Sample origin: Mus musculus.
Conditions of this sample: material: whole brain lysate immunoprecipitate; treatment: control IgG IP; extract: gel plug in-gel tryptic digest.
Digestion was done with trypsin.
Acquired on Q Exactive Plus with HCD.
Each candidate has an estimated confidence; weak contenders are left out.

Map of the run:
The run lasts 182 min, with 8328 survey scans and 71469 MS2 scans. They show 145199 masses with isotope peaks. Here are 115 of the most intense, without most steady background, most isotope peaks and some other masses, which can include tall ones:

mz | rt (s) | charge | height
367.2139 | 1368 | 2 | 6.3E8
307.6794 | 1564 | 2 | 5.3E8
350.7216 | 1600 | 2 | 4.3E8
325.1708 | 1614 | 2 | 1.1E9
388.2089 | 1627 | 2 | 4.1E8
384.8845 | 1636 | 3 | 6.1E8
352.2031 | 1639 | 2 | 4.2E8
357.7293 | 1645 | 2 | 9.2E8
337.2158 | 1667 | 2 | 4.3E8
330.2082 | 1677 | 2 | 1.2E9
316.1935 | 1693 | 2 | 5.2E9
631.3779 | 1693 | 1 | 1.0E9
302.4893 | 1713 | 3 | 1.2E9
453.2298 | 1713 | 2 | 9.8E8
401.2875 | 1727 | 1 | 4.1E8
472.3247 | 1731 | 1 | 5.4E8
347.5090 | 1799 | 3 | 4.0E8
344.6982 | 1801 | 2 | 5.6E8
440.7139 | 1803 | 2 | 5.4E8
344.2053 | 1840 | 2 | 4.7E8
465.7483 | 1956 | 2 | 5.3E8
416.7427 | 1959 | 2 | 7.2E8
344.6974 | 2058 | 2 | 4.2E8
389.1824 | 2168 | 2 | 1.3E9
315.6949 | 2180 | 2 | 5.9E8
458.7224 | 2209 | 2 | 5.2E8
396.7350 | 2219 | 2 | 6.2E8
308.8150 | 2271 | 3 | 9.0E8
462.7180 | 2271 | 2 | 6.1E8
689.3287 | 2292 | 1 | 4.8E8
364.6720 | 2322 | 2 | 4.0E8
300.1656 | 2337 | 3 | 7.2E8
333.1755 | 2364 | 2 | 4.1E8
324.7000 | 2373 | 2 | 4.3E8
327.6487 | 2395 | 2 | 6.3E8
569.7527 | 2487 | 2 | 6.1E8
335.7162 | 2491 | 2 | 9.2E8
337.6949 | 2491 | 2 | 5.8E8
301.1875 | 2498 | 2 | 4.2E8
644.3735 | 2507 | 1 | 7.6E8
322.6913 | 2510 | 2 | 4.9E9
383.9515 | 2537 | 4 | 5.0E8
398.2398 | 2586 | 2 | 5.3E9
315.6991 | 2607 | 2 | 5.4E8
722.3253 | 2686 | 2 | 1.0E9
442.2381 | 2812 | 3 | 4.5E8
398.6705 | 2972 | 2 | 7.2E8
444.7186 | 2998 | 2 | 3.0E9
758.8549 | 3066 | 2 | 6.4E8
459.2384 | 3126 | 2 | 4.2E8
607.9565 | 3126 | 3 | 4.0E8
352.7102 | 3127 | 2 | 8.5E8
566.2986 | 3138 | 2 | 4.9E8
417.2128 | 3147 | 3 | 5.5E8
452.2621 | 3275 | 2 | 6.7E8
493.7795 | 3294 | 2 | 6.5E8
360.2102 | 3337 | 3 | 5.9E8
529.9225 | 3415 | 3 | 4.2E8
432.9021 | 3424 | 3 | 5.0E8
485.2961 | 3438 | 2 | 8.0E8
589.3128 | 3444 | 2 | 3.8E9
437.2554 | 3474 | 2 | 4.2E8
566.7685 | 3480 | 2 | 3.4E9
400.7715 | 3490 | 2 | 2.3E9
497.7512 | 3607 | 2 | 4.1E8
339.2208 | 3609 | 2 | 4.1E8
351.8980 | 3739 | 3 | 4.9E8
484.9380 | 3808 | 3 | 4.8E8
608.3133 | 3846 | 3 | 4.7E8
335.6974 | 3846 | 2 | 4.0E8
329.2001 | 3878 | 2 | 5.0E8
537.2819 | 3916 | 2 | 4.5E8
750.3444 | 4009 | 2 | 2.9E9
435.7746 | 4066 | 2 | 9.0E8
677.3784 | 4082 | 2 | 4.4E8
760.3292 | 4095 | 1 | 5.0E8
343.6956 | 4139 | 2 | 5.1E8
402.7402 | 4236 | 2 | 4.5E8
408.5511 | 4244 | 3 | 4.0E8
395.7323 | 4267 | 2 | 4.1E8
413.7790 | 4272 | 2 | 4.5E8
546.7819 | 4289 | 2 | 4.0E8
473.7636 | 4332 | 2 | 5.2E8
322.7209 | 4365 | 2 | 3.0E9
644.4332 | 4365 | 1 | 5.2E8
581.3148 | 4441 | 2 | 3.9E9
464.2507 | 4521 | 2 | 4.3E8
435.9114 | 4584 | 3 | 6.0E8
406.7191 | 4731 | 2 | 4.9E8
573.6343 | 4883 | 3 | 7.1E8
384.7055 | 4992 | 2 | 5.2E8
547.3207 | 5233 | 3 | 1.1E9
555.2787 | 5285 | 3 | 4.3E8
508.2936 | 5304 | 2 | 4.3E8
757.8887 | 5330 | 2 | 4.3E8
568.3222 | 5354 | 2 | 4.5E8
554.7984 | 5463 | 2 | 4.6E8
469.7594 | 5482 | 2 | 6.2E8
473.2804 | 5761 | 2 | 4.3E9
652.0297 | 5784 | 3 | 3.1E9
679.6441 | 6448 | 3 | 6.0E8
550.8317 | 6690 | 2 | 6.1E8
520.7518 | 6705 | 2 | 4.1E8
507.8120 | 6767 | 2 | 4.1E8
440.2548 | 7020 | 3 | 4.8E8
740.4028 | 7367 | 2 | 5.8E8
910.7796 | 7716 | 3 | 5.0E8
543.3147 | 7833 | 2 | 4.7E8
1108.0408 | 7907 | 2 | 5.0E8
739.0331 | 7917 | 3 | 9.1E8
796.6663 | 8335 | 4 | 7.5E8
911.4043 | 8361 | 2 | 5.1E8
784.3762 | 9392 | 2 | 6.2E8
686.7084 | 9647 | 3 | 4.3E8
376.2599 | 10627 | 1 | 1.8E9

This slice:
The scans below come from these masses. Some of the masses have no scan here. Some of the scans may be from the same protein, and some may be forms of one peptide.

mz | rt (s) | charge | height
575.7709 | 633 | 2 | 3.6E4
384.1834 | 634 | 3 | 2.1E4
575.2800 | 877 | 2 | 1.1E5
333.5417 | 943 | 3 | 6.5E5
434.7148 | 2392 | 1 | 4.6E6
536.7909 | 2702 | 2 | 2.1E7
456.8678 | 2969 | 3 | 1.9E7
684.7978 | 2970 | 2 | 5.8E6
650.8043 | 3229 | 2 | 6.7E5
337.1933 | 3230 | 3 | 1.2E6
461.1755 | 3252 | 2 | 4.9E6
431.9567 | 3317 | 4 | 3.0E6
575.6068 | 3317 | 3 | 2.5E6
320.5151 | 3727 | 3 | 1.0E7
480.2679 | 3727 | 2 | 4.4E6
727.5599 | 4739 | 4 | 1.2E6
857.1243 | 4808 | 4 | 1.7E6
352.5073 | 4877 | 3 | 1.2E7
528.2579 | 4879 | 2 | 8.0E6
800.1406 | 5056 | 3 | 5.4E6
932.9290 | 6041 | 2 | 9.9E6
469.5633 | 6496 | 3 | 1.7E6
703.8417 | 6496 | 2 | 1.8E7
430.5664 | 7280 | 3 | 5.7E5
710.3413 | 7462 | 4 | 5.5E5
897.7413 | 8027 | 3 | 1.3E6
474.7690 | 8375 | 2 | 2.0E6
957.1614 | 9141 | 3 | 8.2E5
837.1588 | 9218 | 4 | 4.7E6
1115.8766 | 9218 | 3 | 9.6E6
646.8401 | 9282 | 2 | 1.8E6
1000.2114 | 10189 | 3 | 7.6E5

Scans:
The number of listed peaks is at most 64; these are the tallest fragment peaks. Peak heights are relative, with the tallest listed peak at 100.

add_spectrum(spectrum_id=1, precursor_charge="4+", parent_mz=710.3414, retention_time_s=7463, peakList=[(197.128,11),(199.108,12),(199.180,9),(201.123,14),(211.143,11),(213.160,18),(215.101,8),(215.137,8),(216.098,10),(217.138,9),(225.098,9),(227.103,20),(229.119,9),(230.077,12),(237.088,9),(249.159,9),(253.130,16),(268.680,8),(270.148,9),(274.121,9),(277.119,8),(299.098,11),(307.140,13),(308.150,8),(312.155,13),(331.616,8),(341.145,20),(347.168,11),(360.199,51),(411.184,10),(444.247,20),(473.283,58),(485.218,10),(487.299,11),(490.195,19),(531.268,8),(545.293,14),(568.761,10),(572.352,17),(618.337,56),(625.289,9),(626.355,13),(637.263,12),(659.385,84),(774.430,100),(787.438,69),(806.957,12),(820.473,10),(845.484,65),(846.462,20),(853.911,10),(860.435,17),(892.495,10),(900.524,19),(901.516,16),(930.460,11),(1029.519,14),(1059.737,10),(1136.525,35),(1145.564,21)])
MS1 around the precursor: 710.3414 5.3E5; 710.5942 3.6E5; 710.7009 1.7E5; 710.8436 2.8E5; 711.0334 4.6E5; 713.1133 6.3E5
Candidate sequences:
- RYDKPQDSEFSPVDNC[Carbamidomethyl]LQSVLGQR | 90%
Peak labels: internal PVD 312.155 | internal PQD 341.145 | y3 360.199 | y4 473.283 | y5 572.352 | y6 659.385 | y7 787.438 | y15(2+) 860.435 | y8 900.524

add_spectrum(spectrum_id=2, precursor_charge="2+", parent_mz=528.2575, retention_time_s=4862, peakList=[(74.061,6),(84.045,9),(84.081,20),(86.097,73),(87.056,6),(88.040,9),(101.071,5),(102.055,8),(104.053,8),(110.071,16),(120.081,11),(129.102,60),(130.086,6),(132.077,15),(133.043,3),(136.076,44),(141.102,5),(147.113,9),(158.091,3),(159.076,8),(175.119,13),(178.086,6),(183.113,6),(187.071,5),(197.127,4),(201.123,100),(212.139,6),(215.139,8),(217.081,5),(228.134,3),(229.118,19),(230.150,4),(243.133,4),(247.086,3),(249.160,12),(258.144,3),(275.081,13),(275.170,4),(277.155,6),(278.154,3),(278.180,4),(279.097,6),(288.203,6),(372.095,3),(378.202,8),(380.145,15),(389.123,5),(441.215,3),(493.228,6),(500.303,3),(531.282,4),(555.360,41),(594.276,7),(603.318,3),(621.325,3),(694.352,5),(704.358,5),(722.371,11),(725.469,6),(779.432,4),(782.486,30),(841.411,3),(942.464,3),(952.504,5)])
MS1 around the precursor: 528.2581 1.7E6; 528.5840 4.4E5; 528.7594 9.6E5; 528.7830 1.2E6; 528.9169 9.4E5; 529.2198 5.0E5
Candidate sequences:
- DAESLVYMK | 90%
Peak labels: Imm-E-18 84.045 | Imm-K-17 84.081 | Imm-L/I 86.097 | a1 88.040 | Imm-E 102.055 | Imm-M 104.053 | y1-18 129.102 | y1-17 130.086 | Imm-Y 136.076 | y1 147.113 | a2 159.076 | b2 187.071 | y2 278.154 | y3 441.215

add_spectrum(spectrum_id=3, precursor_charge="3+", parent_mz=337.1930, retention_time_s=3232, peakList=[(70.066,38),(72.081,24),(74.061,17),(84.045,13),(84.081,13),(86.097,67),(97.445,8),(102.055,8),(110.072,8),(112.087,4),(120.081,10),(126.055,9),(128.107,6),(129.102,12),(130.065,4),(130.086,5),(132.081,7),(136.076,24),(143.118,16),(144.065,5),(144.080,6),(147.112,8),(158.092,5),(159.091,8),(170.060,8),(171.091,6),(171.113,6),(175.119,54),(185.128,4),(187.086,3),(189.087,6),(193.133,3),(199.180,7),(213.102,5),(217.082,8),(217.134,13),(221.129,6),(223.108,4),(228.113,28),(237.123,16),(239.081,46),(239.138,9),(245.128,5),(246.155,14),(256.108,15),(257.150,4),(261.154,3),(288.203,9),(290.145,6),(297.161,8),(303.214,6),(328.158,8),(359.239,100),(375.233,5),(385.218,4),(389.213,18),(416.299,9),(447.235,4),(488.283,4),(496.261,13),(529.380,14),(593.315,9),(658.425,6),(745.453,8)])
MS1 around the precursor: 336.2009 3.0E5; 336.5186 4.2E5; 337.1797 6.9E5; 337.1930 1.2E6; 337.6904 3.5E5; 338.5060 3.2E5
Candidate sequences:
- TYSELLKR | 99%
Peak labels: a1 74.061 | Imm-E-18 84.045 | Imm-K-17 84.081 | Imm-L/I 86.097 | Imm-E 102.055 | Imm-R-17 112.087 | Imm-Y 136.076 | y1-17 158.092 | y1 175.119 | a2 237.123 | y2 303.214 | y3 416.299 | y4 529.380 | y5 658.425 | y6 745.453

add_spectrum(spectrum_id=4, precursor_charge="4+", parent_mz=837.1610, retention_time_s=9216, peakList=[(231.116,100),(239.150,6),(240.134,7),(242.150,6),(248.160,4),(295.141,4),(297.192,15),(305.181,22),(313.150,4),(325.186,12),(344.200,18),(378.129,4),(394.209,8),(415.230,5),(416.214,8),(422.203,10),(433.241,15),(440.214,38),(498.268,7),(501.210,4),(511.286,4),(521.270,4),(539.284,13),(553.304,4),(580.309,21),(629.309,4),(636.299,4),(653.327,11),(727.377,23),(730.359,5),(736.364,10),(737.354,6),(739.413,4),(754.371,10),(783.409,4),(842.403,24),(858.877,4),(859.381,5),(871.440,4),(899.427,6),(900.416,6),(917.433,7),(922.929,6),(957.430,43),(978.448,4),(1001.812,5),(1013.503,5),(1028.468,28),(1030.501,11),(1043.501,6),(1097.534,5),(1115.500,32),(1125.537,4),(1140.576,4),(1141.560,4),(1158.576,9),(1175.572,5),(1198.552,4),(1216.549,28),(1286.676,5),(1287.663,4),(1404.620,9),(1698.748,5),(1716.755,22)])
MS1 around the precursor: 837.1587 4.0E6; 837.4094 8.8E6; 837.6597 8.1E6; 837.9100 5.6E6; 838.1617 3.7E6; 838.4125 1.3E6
Candidate sequences:
- MVIPGGIDVNTYLQKPSQGMTSADDFFQGTK | 99%
Peak labels: b2 231.116 | internal LQ 242.150 | y2 248.160 | internal PSQ-18 295.141 | y3 305.181 | internal PSQ 313.150 | internal IPGG 325.186 | b3 344.200 | internal DDF 378.129 | y4-18 415.230 | y4-17 416.214 | y4 433.241 | internal PGGID 440.214 | internal PSQGM 501.210 | internal PGGIDV 539.284 | y5 580.309 | y6 727.377 | b8 783.409 | y7 842.403 | y16(2+) 858.877 | y16(2+)+i 859.381 | y17(2+) 922.929 | y8 957.430 | y18-17(2+) 978.448 | y9 1028.468 | y19(2+) 1043.501 | y10 1115.500 | y11 1216.549 | y13 1404.620 | y16-18 1698.748 | y16 1716.755

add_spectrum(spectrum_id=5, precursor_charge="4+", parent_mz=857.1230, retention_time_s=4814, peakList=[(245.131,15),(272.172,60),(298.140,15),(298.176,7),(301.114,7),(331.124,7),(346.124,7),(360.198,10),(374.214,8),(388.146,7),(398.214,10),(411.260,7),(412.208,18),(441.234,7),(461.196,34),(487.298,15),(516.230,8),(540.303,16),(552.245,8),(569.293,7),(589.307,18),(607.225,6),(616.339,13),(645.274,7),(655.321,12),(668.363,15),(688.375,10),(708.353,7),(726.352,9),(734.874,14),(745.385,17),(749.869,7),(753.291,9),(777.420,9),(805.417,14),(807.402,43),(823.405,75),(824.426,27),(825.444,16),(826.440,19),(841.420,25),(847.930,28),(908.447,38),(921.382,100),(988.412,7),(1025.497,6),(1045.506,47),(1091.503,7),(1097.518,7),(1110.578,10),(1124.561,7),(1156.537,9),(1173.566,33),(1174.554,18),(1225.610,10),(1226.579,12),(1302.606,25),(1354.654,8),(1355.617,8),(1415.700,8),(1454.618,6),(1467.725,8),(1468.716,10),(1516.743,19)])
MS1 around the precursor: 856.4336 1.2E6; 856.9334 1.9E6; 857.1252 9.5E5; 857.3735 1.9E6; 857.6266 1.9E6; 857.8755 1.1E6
Candidate sequences: unidentified

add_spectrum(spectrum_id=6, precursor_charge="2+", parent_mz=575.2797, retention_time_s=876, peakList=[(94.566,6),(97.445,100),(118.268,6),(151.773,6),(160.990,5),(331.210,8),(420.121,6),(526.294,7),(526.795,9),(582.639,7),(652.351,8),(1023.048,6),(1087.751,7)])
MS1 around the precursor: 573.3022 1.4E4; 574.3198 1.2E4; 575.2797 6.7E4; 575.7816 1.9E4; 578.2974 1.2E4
Candidate sequences:
- EVHEELHEK | 60%
Peak labels: y4 526.294

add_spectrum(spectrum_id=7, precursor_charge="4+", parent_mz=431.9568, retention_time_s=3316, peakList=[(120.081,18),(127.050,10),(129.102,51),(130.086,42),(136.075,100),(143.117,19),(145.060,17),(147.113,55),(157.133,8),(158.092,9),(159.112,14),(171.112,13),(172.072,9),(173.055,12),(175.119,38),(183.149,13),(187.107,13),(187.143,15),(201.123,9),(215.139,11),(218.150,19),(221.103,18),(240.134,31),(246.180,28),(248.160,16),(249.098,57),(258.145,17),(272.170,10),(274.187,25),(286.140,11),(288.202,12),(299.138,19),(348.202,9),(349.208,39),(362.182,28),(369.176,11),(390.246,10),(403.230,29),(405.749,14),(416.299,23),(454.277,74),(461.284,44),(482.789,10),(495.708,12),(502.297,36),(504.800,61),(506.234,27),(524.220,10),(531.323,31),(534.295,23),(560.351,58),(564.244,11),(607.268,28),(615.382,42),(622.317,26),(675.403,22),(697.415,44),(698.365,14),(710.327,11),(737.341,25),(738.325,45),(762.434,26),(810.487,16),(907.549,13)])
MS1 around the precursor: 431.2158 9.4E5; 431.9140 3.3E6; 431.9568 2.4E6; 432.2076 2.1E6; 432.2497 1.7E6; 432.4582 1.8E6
Candidate sequences:
- ISRFDTMHDGPSYAK | 90%
Peak labels: Imm-F 120.081 | y1-18 129.102 | y1-17 130.086 | Imm-Y 136.075 | y1 147.113 | b2 201.123 | y2 218.150 | y7(2+) 369.176 | y6 622.317 | y7 737.341

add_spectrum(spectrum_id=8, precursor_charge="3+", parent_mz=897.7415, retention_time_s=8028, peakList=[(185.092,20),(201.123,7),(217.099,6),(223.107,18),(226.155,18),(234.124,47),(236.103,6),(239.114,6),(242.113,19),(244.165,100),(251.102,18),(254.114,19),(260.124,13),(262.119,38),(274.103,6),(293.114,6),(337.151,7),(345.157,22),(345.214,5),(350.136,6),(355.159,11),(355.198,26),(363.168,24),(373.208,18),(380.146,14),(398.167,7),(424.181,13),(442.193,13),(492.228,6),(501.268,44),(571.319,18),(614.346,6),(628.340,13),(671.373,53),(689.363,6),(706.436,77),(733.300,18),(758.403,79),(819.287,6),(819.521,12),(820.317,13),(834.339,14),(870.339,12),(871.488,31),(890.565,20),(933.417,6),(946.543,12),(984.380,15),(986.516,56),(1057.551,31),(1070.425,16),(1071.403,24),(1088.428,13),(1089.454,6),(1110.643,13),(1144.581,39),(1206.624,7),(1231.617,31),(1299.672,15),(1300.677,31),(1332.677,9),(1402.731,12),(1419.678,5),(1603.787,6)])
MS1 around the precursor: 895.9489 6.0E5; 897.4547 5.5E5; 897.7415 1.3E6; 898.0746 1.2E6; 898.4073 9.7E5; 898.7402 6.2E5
Candidate sequences:
- NFTFNDDFSPSSTSSADLSGLGAEPK | 99%
Peak labels: internal SP 185.092 | internal LS 201.123 | y2-18 226.155 | a2 234.124 | y2 244.165 | b2 262.119 | internal SAD 274.103 | b3-18 345.157 | internal DFS 350.136 | internal GAEP 355.159 | y3-18 355.198 | b3 363.168 | y3 373.208 | b4-18 492.228 | y5 501.268 | y6 614.346 | y7 671.373 | y8 758.403 | y9 871.488 | b8-17 984.380 | y10 986.516 | y11 1057.551 | b9-18 1070.425 | b9-17 1071.403 | b9 1088.428 | y12 1144.581 | y13 1231.617 | y17 1603.787

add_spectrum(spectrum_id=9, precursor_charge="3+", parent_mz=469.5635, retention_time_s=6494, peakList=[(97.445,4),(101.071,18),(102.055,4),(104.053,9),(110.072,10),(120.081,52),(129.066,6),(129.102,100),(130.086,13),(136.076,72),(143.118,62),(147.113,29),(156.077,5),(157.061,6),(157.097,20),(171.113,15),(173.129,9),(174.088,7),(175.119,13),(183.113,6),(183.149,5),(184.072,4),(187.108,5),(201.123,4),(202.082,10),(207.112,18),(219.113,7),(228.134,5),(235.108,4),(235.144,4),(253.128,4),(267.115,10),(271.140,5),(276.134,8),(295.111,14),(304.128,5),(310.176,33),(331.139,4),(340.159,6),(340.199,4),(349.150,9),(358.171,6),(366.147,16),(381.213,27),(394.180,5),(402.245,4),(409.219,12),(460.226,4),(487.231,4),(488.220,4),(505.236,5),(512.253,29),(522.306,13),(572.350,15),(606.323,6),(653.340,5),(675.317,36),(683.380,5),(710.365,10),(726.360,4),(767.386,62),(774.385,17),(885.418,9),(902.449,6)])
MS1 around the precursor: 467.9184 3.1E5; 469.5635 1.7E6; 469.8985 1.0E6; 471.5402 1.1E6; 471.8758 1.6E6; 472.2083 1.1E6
Candidate sequences:
- GVNSFQVYMAYK | 99%
Peak labels: Imm-Q 101.071 | Imm-M 104.053 | Imm-F 120.081 | a2 129.102 | y1-17 130.086 | Imm-Y 136.076 | y1 147.113 | b2 157.097 | internal NS-28 174.088 | internal NS-18 184.072 | internal NS 202.082 | internal SF-28 207.112 | internal QV 228.134 | internal SF 235.108 | b3-18 253.128 | internal YM-28 267.115 | b3 271.140 | internal FQ 276.134 | internal YM 295.111 | y2 310.176 | internal NSF-18 331.139 | b4-18 340.159 | internal NSF 349.150 | b4 358.171 | internal YMA 366.147 | y3 381.213 | internal VYM 394.180 | b5-18 487.231 | b5 505.236 | y4 512.253 | y5 675.317 | y6 774.385 | y7-17 885.418 | y7 902.449

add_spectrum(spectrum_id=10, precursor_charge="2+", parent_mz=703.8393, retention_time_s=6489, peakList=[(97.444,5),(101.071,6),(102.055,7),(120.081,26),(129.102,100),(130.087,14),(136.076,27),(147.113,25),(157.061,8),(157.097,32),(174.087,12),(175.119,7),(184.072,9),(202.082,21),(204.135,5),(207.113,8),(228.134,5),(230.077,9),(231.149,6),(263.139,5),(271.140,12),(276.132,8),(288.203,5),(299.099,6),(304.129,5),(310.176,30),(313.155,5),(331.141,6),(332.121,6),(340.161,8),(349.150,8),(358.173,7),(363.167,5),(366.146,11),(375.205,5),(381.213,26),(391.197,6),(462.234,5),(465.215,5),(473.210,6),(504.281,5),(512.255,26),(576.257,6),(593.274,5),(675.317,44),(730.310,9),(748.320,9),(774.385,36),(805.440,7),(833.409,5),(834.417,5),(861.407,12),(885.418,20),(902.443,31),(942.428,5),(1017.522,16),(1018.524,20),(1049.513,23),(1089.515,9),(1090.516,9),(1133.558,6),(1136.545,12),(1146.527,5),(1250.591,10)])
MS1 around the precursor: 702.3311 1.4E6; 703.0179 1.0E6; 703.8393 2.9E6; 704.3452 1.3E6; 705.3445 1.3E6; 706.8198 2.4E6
Same neutral mass as scan 9, in a different charge state and at about the same time. Recurring here: scan 9's b4, y1, y2, y3, y4, y5, y6 and y7.
Candidate sequences:
- GVNSFQVYMAYK | 99%
Peak labels: Imm-Q 101.071 | Imm-F 120.081 | a2 129.102 | y1-17 130.087 | Imm-Y 136.076 | y1 147.113 | b2 157.097 | internal NS-28 174.087 | internal NS-18 184.072 | internal NS 202.082 | internal QV 228.134 | internal VY 263.139 | b3 271.140 | internal FQ 276.132 | y2 310.176 | internal NSF-18 331.141 | b4-18 340.161 | internal NSF 349.150 | b4 358.173 | internal SFQ 363.167 | internal YMA 366.146 | internal FQV 375.205 | y3 381.213 | internal QVY 391.197 | internal SFQV 462.234 | internal VYMA 465.215 | y4 512.255 | y5 675.317 | y6 774.385 | y7-17 885.418 | y7 902.443 | y8 1049.513 | y9 1136.545 | y10 1250.591
Probably co-isolated: RGSGDTSSLIDPDTSLSELR, charge 3, m/z 702.68; its peaks: y1 175.119 | y2 288.203 | b5 473.210 | y4 504.281 | b8 748.320 | y7 805.440 | b9 861.407 | y9 1017.522 | b11 1089.515

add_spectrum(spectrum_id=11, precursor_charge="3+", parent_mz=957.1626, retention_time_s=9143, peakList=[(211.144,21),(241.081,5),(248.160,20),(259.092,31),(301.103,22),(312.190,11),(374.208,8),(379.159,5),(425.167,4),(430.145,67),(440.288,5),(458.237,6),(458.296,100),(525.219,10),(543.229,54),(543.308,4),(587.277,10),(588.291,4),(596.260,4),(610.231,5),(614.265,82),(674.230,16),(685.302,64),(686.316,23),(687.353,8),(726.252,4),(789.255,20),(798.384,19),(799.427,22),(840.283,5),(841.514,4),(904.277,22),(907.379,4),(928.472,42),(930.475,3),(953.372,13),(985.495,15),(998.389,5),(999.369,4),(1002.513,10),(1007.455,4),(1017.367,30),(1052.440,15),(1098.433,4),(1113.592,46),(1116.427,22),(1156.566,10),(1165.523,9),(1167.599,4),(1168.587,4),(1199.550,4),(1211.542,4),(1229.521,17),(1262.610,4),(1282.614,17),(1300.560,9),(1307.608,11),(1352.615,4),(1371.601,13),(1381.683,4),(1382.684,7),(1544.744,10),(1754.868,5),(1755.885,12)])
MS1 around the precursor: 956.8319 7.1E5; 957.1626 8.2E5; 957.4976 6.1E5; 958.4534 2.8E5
Candidate sequences: not identified

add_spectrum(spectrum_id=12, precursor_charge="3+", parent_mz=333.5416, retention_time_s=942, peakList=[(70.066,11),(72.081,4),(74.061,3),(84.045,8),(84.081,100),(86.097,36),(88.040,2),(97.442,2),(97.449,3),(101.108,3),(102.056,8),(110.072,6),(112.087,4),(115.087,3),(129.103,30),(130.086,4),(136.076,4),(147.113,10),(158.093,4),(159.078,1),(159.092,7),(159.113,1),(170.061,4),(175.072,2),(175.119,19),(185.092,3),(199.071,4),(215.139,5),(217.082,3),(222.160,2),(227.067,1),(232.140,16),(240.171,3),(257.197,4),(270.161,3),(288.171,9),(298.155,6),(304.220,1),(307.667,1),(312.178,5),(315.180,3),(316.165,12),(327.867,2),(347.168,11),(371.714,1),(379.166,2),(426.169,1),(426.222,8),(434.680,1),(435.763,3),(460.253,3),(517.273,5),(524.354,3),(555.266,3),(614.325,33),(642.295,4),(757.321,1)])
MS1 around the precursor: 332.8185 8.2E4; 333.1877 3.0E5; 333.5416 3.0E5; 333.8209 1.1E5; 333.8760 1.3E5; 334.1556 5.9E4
Candidate sequences:
- KKKPGLDGR | 99%
Peak labels: Imm-P 70.066 | Imm-K-17 84.081 | Imm-L/I 86.097 | Imm-D 88.040 | a1 101.108 | Imm-R-17 112.087 | b2(2+) 129.103 | y1-17 158.093 | y1 175.119 | y2 232.140 | b2-17 240.171 | b2 257.197 | y6(2+) 307.667 | p-17(3+) 327.867 | y3 347.168 | y7(2+) 371.714 | y8(2+) 435.763 | y4 460.253 | y5 517.273 | y6 614.325
Probably co-isolated: LEDSENHR, charge 3, m/z 333.82; its peaks: y2 312.178 | y3 426.222 | y4 555.266 | y5 642.295 | y6 757.321

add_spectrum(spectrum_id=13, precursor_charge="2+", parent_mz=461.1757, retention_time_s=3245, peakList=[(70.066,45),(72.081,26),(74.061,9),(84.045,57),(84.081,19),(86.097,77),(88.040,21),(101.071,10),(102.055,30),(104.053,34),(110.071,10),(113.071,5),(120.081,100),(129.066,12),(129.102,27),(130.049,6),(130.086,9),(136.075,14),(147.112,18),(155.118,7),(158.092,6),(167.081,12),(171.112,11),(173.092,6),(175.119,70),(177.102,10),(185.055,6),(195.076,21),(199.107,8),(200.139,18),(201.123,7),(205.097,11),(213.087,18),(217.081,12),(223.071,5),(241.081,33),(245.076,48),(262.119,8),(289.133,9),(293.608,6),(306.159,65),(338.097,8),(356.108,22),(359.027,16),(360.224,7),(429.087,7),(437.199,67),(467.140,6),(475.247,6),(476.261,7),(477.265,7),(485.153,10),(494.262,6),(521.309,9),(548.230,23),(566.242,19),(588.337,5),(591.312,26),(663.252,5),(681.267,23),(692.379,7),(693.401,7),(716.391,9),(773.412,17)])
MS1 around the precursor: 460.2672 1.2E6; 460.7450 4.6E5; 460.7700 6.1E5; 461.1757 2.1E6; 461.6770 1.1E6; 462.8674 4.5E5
Candidate sequences:
- [Gln->pyro-Glu]-QEDEMMR | 99%
Peak labels: a1 84.045 | Imm-D 88.040 | Imm-Q 101.071 | Imm-E 102.055 | Imm-M 104.053 | y1-17 158.092 | y1 175.119 | a2 213.087 | b2-18 223.071 | b2 241.081 | y2-17 289.133 | y2 306.159 | b3-18 338.097 | b3 356.108 | y3 437.199 | b4-18 467.140 | b4 485.153 | y4-18 548.230 | y4 566.242 | y5-18 663.252 | y5 681.267

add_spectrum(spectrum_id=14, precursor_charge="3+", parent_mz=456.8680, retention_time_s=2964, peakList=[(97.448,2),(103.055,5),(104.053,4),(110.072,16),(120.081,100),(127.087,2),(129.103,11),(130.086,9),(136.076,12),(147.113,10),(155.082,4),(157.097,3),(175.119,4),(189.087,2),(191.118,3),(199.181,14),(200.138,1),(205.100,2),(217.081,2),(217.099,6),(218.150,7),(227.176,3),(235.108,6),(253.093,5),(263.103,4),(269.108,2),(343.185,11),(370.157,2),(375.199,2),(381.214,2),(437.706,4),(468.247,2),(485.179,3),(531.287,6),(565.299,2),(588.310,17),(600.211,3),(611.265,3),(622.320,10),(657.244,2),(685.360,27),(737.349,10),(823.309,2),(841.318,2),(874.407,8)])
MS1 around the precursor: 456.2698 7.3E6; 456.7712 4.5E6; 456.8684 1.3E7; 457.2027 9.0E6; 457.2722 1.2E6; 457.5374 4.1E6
Against scan 7, this peptide measures about 356.22 Da lighter. Recurring here: scan 7's y1, y2, y6 and y7.
Candidate sequences:
- FDTMHDGPSYAK | 99%
Peak labels: Imm-M 104.053 | Imm-H 110.072 | Imm-F 120.081 | internal GP-28 127.087 | y1-18 129.103 | y1-17 130.086 | Imm-Y 136.076 | y1 147.113 | internal GP 155.082 | internal DT-28 189.087 | y2-18 200.138 | internal DT 217.081 | y2 218.150 | a2 235.108 | internal HD 253.093 | b2 263.103 | internal MH 269.108 | internal TMH 370.157 | y3 381.214 | y8(2+) 437.706 | y4 468.247 | internal DTMH 485.179 | y5 565.299 | y11(2+) 611.265 | y6 622.320 | y7 737.349 | y8 874.407

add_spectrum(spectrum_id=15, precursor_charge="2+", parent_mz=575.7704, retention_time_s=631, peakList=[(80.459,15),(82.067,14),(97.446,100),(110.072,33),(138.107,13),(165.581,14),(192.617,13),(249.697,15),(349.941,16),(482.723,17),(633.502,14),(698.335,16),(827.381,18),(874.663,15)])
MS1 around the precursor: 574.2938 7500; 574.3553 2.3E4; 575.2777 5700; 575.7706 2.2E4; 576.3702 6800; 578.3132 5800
Candidate sequences:
- SVHESGQNHR | 90%
Peak labels: Imm-H 110.072 | y8(2+) 482.723 | y6 698.335 | y7 827.381

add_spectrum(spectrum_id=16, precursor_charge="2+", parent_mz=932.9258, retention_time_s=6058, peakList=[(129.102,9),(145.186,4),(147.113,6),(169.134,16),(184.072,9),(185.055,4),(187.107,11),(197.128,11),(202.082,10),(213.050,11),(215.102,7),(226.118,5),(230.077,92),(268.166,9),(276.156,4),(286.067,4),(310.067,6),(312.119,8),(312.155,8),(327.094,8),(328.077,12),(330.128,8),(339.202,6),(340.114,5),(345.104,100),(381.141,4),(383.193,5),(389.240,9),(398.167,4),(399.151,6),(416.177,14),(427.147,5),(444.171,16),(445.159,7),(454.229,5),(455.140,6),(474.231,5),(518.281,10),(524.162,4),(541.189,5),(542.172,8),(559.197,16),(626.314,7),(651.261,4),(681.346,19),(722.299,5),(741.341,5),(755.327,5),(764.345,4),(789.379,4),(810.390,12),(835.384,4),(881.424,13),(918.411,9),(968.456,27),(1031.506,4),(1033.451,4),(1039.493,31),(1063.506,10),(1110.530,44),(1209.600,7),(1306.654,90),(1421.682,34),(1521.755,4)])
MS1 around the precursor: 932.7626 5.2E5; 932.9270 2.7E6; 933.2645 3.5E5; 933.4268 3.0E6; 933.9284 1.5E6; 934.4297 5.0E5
Candidate sequences:
- NDDVDPVAASAEYELEK | 99%
Peak labels: y1-18 129.102 | y1 147.113 | internal PV-28 169.134 | internal DV-28 187.107 | internal PV 197.128 | a2 202.082 | b2-17 213.050 | internal DV 215.102 | b2 230.077 | internal PVA 268.166 | y2 276.156 | internal VDP 312.155 | b3-18 327.094 | b3-17 328.077 | internal DDV 330.128 | internal PVAA 339.202 | b3 345.104 | internal DPVA 383.193 | y3 389.240 | a4 416.177 | b4-17 427.147 | b4 444.171 | internal DDVD 445.159 | y4 518.281 | b5-18 541.189 | b5-17 542.172 | b5 559.197 | y5 681.346 | b7 755.327 | y6 810.390 | y7 881.424 | y8 968.456 | y9 1039.493 | y10 1110.530 | y11 1209.600 | y12 1306.654 | y13 1421.682

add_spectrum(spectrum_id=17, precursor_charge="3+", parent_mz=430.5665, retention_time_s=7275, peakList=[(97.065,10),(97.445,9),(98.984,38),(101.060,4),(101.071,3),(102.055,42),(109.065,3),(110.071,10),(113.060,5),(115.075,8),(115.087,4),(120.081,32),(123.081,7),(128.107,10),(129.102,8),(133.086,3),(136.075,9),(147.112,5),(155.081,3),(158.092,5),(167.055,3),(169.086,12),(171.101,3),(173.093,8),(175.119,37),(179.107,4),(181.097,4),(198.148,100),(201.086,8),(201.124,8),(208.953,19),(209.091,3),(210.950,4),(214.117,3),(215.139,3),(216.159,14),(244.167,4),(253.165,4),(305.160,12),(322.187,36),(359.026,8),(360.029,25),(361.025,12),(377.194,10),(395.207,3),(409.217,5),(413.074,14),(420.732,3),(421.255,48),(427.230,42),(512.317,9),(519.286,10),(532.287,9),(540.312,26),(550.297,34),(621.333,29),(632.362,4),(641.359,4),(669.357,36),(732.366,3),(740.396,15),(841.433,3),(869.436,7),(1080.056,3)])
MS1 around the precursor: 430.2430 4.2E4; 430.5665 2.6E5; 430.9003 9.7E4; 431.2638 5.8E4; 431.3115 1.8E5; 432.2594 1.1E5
Candidate sequences:
- [Acetyl]-IRDLEAEVFR | 75%
Peak labels: Imm-E 102.055 | Imm-F 120.081 | a1 128.107 | y1-17 158.092 | internal EA-28 173.093 | y1 175.119 | internal EA 201.086 | b3(2+) 214.117 | y2-17 305.160 | y2 322.187 | b3-18 409.217 | y3 421.255 | b3 427.230 | a4 512.317 | y4-18 532.287 | b4 540.312 | y4 550.297 | y5 621.333 | a5 641.359 | b5 669.357 | y6-18 732.366 | b6 740.396 | b7 869.436

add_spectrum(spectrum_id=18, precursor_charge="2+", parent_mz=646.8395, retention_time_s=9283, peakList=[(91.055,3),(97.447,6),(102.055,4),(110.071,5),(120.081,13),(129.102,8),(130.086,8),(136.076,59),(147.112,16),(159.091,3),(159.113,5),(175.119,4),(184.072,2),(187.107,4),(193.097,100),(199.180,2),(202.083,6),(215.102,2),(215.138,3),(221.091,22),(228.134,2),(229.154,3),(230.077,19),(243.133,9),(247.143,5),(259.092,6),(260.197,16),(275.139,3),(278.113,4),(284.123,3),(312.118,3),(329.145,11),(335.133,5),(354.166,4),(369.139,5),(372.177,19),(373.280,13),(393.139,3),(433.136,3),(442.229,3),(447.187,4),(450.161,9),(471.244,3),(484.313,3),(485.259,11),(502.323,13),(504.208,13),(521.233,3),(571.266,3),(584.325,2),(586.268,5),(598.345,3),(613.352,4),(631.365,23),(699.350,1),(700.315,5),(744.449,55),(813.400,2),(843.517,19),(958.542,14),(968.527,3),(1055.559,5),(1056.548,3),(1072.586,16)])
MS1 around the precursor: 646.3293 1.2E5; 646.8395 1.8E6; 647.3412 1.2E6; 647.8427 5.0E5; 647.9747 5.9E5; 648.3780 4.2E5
Candidate sequences:
- GYNDVIEELLK | 99%
Peak labels: Imm-E 102.055 | y1-18 129.102 | y1-17 130.086 | Imm-Y 136.076 | y1 147.112 | internal DV-28 187.107 | a2 193.097 | internal ND-28 202.083 | internal DV 215.102 | internal IE-28 215.138 | b2 221.091 | internal ND 230.077 | internal IE 243.133 | internal EE 259.092 | y2 260.197 | internal YN 278.113 | internal NDV 329.145 | b3 335.133 | internal IEE-18 354.166 | internal IEE 372.177 | y3 373.280 | internal YND 393.139 | b4-17 433.136 | internal NDVI 442.229 | b4 450.161 | internal VIEE 471.244 | y4-18 484.313 | internal IEEL 485.259 | y4 502.323 | y5-18 613.352 | y5 631.365 | y6 744.449 | y7 843.517 | y8 958.542 | y9-17 1055.559 | y9 1072.586

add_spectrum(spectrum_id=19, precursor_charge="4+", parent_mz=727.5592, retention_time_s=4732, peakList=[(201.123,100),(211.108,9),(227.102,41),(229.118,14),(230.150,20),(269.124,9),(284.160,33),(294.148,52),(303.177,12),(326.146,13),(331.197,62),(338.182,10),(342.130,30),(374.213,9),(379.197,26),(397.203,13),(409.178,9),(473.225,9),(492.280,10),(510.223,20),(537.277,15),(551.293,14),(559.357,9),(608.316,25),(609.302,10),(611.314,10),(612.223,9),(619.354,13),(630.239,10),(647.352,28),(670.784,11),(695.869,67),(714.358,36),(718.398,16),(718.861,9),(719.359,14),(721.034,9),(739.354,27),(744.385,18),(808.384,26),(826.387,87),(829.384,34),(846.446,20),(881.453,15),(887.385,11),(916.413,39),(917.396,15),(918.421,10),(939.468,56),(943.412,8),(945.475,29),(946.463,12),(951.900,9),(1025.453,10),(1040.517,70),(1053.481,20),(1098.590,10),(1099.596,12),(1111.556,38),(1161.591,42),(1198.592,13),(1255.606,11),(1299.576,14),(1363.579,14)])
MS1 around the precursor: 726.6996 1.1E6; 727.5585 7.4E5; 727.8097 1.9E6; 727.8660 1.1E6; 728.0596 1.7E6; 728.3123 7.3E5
Candidate sequences:
- EVPEDSNSFESSHVYM[Oxidation]HSDYNVYR | 90%
Peak labels: a2 201.123 | b2-18 211.108 | b2 229.118 | y2 338.182 | internal PED 342.130 | y4 551.293 | internal PEDSNS 630.239 | y5 714.358 | y6 829.384 | y14(2+) 887.385 | y7 916.413 | y15(2+) 951.900 | y8 1053.481 | y10-64 1299.576 | y10 1363.579

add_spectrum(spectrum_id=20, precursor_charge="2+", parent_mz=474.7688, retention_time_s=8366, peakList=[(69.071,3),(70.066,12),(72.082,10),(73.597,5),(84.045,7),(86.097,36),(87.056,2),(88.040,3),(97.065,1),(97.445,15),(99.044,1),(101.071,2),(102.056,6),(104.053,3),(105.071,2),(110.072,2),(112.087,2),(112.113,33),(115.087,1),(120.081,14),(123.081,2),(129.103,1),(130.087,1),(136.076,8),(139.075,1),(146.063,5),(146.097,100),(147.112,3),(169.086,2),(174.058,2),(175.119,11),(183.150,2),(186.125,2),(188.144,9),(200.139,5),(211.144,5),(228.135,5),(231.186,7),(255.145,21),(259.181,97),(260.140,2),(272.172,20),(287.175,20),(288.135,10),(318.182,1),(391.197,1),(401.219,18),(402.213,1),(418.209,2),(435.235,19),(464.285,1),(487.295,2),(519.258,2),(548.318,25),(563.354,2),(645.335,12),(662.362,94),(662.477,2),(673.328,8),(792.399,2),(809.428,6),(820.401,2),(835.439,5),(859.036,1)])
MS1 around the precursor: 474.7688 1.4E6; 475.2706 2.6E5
Candidate sequences:
- [Delta:H(2)C(2)]-IFNLYPR | 90%
Peak labels: Imm-P 70.066 | Imm-L/I 86.097 | Imm-N 87.056 | Imm-R-17 112.087 | a1 112.113 | Imm-F 120.081 | Imm-Y 136.076 | y1 175.119 | internal NL-28 200.139 | internal NL 228.135 | y2-17 255.145 | a2 259.181 | y2 272.172 | b2 287.175 | internal NLY 391.197 | b3 401.219 | y3-17 418.209 | y3 435.235 | y4 548.318 | y5-17 645.335 | y5 662.362 | y6-17 792.399 | y6 809.428

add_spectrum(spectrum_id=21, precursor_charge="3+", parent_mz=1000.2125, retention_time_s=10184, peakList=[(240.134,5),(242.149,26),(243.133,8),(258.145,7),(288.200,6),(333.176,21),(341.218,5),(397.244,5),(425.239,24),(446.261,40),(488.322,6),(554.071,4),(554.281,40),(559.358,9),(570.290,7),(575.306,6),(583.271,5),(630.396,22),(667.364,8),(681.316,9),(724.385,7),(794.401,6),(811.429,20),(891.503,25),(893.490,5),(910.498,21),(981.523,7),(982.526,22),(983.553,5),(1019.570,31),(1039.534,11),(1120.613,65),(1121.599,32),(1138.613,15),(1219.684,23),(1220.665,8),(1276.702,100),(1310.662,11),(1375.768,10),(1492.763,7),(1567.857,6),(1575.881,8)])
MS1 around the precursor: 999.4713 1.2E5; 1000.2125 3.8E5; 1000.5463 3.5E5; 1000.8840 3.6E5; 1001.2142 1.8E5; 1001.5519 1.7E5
Candidate sequences:
- IQVNDQIVEVDGISLVGVTQNFAATVLR | 99%
Peak labels: internal GIS-18 240.134 | b2 242.149 | internal GIS 258.145 | y2 288.200 | b3 341.218 | y8(2+) 446.261 | y4 488.322 | y5 559.358 | b5 570.290 | y6 630.396 | b6-17 681.316 | b7-17 794.401 | b7 811.429 | y8 891.503 | b8 910.498 | y9 1019.570 | b9 1039.534 | y10 1120.613 | b10-17 1121.599 | b10 1138.613 | y11 1219.684 | y12 1276.702 | b12 1310.662 | y13 1375.768 | b14-18 1492.763 | y15 1575.881

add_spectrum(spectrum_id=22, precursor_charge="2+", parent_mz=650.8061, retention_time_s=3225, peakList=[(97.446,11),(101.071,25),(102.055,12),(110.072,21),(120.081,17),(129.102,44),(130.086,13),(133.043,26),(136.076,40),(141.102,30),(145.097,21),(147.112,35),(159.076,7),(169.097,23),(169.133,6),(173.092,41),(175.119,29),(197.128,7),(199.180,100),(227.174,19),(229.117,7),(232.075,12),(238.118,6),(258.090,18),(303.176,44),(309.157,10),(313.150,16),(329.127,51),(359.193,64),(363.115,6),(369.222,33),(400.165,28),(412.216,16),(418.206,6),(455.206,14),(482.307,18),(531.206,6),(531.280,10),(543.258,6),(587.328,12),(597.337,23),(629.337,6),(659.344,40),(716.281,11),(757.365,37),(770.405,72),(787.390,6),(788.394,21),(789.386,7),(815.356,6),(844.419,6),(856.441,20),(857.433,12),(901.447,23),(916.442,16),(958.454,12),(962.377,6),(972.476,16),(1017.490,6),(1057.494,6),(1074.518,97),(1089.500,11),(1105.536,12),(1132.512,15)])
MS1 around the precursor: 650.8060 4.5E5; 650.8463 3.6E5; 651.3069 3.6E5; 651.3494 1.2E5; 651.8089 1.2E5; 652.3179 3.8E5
Candidate sequences:
- APC[Carbamidomethyl]AMPSQVPDK | 99%
Peak labels: Imm-Q 101.071 | y1-18 129.102 | y1-17 130.086 | Imm-C(cam) 133.043 | a2 141.102 | y1 147.112 | b2 169.097 | internal PSQ 313.150 | b3 329.127 | y3 359.193 | internal C[Carbamidomethyl]AM 363.115 | b4 400.165 | internal PSQV 412.216 | b5 531.206 | y7 770.405 | y8 901.447 | y9 972.476 | y10 1132.512

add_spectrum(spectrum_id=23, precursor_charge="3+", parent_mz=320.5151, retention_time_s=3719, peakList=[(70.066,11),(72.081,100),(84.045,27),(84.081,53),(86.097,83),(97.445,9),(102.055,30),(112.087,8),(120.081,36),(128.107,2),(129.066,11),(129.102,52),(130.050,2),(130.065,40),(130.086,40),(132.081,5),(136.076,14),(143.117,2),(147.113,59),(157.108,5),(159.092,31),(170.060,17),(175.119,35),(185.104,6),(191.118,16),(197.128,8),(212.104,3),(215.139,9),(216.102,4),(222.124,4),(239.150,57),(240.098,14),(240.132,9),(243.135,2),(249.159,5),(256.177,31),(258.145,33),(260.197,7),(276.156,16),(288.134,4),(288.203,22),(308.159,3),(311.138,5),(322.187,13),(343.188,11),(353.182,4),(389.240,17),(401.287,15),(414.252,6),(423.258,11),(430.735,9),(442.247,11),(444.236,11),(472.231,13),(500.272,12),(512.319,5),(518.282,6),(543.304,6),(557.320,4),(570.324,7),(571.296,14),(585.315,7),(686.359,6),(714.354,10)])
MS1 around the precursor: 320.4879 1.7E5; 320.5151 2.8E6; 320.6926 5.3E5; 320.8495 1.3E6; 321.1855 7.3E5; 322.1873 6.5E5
Candidate sequences:
- VRWELEK | 99%
Peak labels: Imm-V 72.081 | Imm-E-18 84.045 | Imm-K-17 84.081 | Imm-L/I 86.097 | Imm-E 102.055 | Imm-R-17 112.087 | b2-17(2+) 120.081 | y1-18 129.102 | y1-17 130.086 | y1 147.113 | Imm-W 159.092 | internal EL-28 215.139 | b2-17 239.150 | internal EL 243.135 | b2 256.177 | y2-18 258.145 | y2 276.156 | internal RW 343.188 | y3 389.240 | y6(2+) 430.735 | internal RWE 472.231 | y4-18 500.272 | y4 518.282 | a4 543.304 | b4 571.296 | internal RWEL 585.315

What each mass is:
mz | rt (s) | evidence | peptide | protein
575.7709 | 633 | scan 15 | SVHESGQNHR | Ppp1r9a
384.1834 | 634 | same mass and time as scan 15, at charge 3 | SVHESGQNHR | Ppp1r9a
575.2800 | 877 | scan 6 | EVHEELHEK (uncertain) | Ttn, if the peptide is right
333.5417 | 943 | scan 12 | KKKPGLDGR | Tpgs1
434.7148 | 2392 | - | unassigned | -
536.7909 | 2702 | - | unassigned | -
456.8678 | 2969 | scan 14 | FDTMHDGPSYAK | Ppp1r9a
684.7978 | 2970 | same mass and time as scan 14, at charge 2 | FDTMHDGPSYAK | Ppp1r9a
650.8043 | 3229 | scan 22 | APC[Carbamidomethyl]AMPSQVPDK | Astn1
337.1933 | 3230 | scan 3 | TYSELLKR | Tpgs1
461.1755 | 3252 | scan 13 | [Gln->pyro-Glu]-QEDEMMR | Arpc3
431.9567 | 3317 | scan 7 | ISRFDTMHDGPSYAK | Ppp1r9a
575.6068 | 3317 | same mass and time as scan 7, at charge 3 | ISRFDTMHDGPSYAK | Ppp1r9a
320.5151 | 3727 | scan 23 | VRWELEK | Ppp1r9a
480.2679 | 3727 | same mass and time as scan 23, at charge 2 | VRWELEK | Ppp1r9a
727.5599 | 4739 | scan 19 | EVPEDSNSFESSHVYM[Oxidation]HSDYNVYR | Ppp1r9a
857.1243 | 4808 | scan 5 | unassigned | -
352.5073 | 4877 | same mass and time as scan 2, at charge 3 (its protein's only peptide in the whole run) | DAESLVYMK | Ndufaf7 (rests on one peptide)
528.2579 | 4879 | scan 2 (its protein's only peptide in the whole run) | DAESLVYMK | Ndufaf7 (rests on one peptide)
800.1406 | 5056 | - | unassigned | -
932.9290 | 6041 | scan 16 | NDDVDPVAASAEYELEK | Ppp1r9a
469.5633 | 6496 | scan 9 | GVNSFQVYMAYK | Crmp1
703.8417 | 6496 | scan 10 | GVNSFQVYMAYK | Crmp1
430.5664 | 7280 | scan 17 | [Acetyl]-IRDLEAEVFR (uncertain) | Ppp1r9a, if the peptide is right
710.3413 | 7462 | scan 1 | RYDKPQDSEFSPVDNC[Carbamidomethyl]LQSVLGQR | Strip2
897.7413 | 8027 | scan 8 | NFTFNDDFSPSSTSSADLSGLGAEPK | Ppp1r9a
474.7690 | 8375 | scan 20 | [Delta:H(2)C(2)]-IFNLYPR | Crmp1 (or a close relative)
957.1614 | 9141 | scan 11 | unassigned | -
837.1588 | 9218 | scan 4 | MVIPGGIDVNTYLQKPSQGMTSADDFFQGTK | Crmp1
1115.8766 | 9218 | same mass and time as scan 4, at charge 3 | MVIPGGIDVNTYLQKPSQGMTSADDFFQGTK | Crmp1
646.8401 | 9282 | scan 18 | GYNDVIEELLK | Ankrd29
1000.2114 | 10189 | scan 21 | IQVNDQIVEVDGISLVGVTQNFAATVLR | Ppp1r9a

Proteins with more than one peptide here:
- Scans 3 and 12: 2 peptides of Tubulin polyglutamylase complex subunit 1 (Tpgs1, Q99MS8). These scans cover residues 145-161 of its 303 residues.
- Scans 4, 9, 10 and 20: 3 peptides of Dihydropyrimidinase-related protein 1 (Crmp1, P97427). These scans cover residues 64-94, 160-171 and 391-397 of its 572 residues. 1 of the peptides could also come from a close relative.
- Scans 7, 8, 14, 15, 16, 19, 21 and 23: 8 peptides of Neurabin-1 (Ppp1r9a, H3BJD6). These scans cover residues 124-138, 149-158, 383-406, 480-496, 552-579, 710-716 and 1126-1151 of its 1292 residues. Scan 17 may belong here too.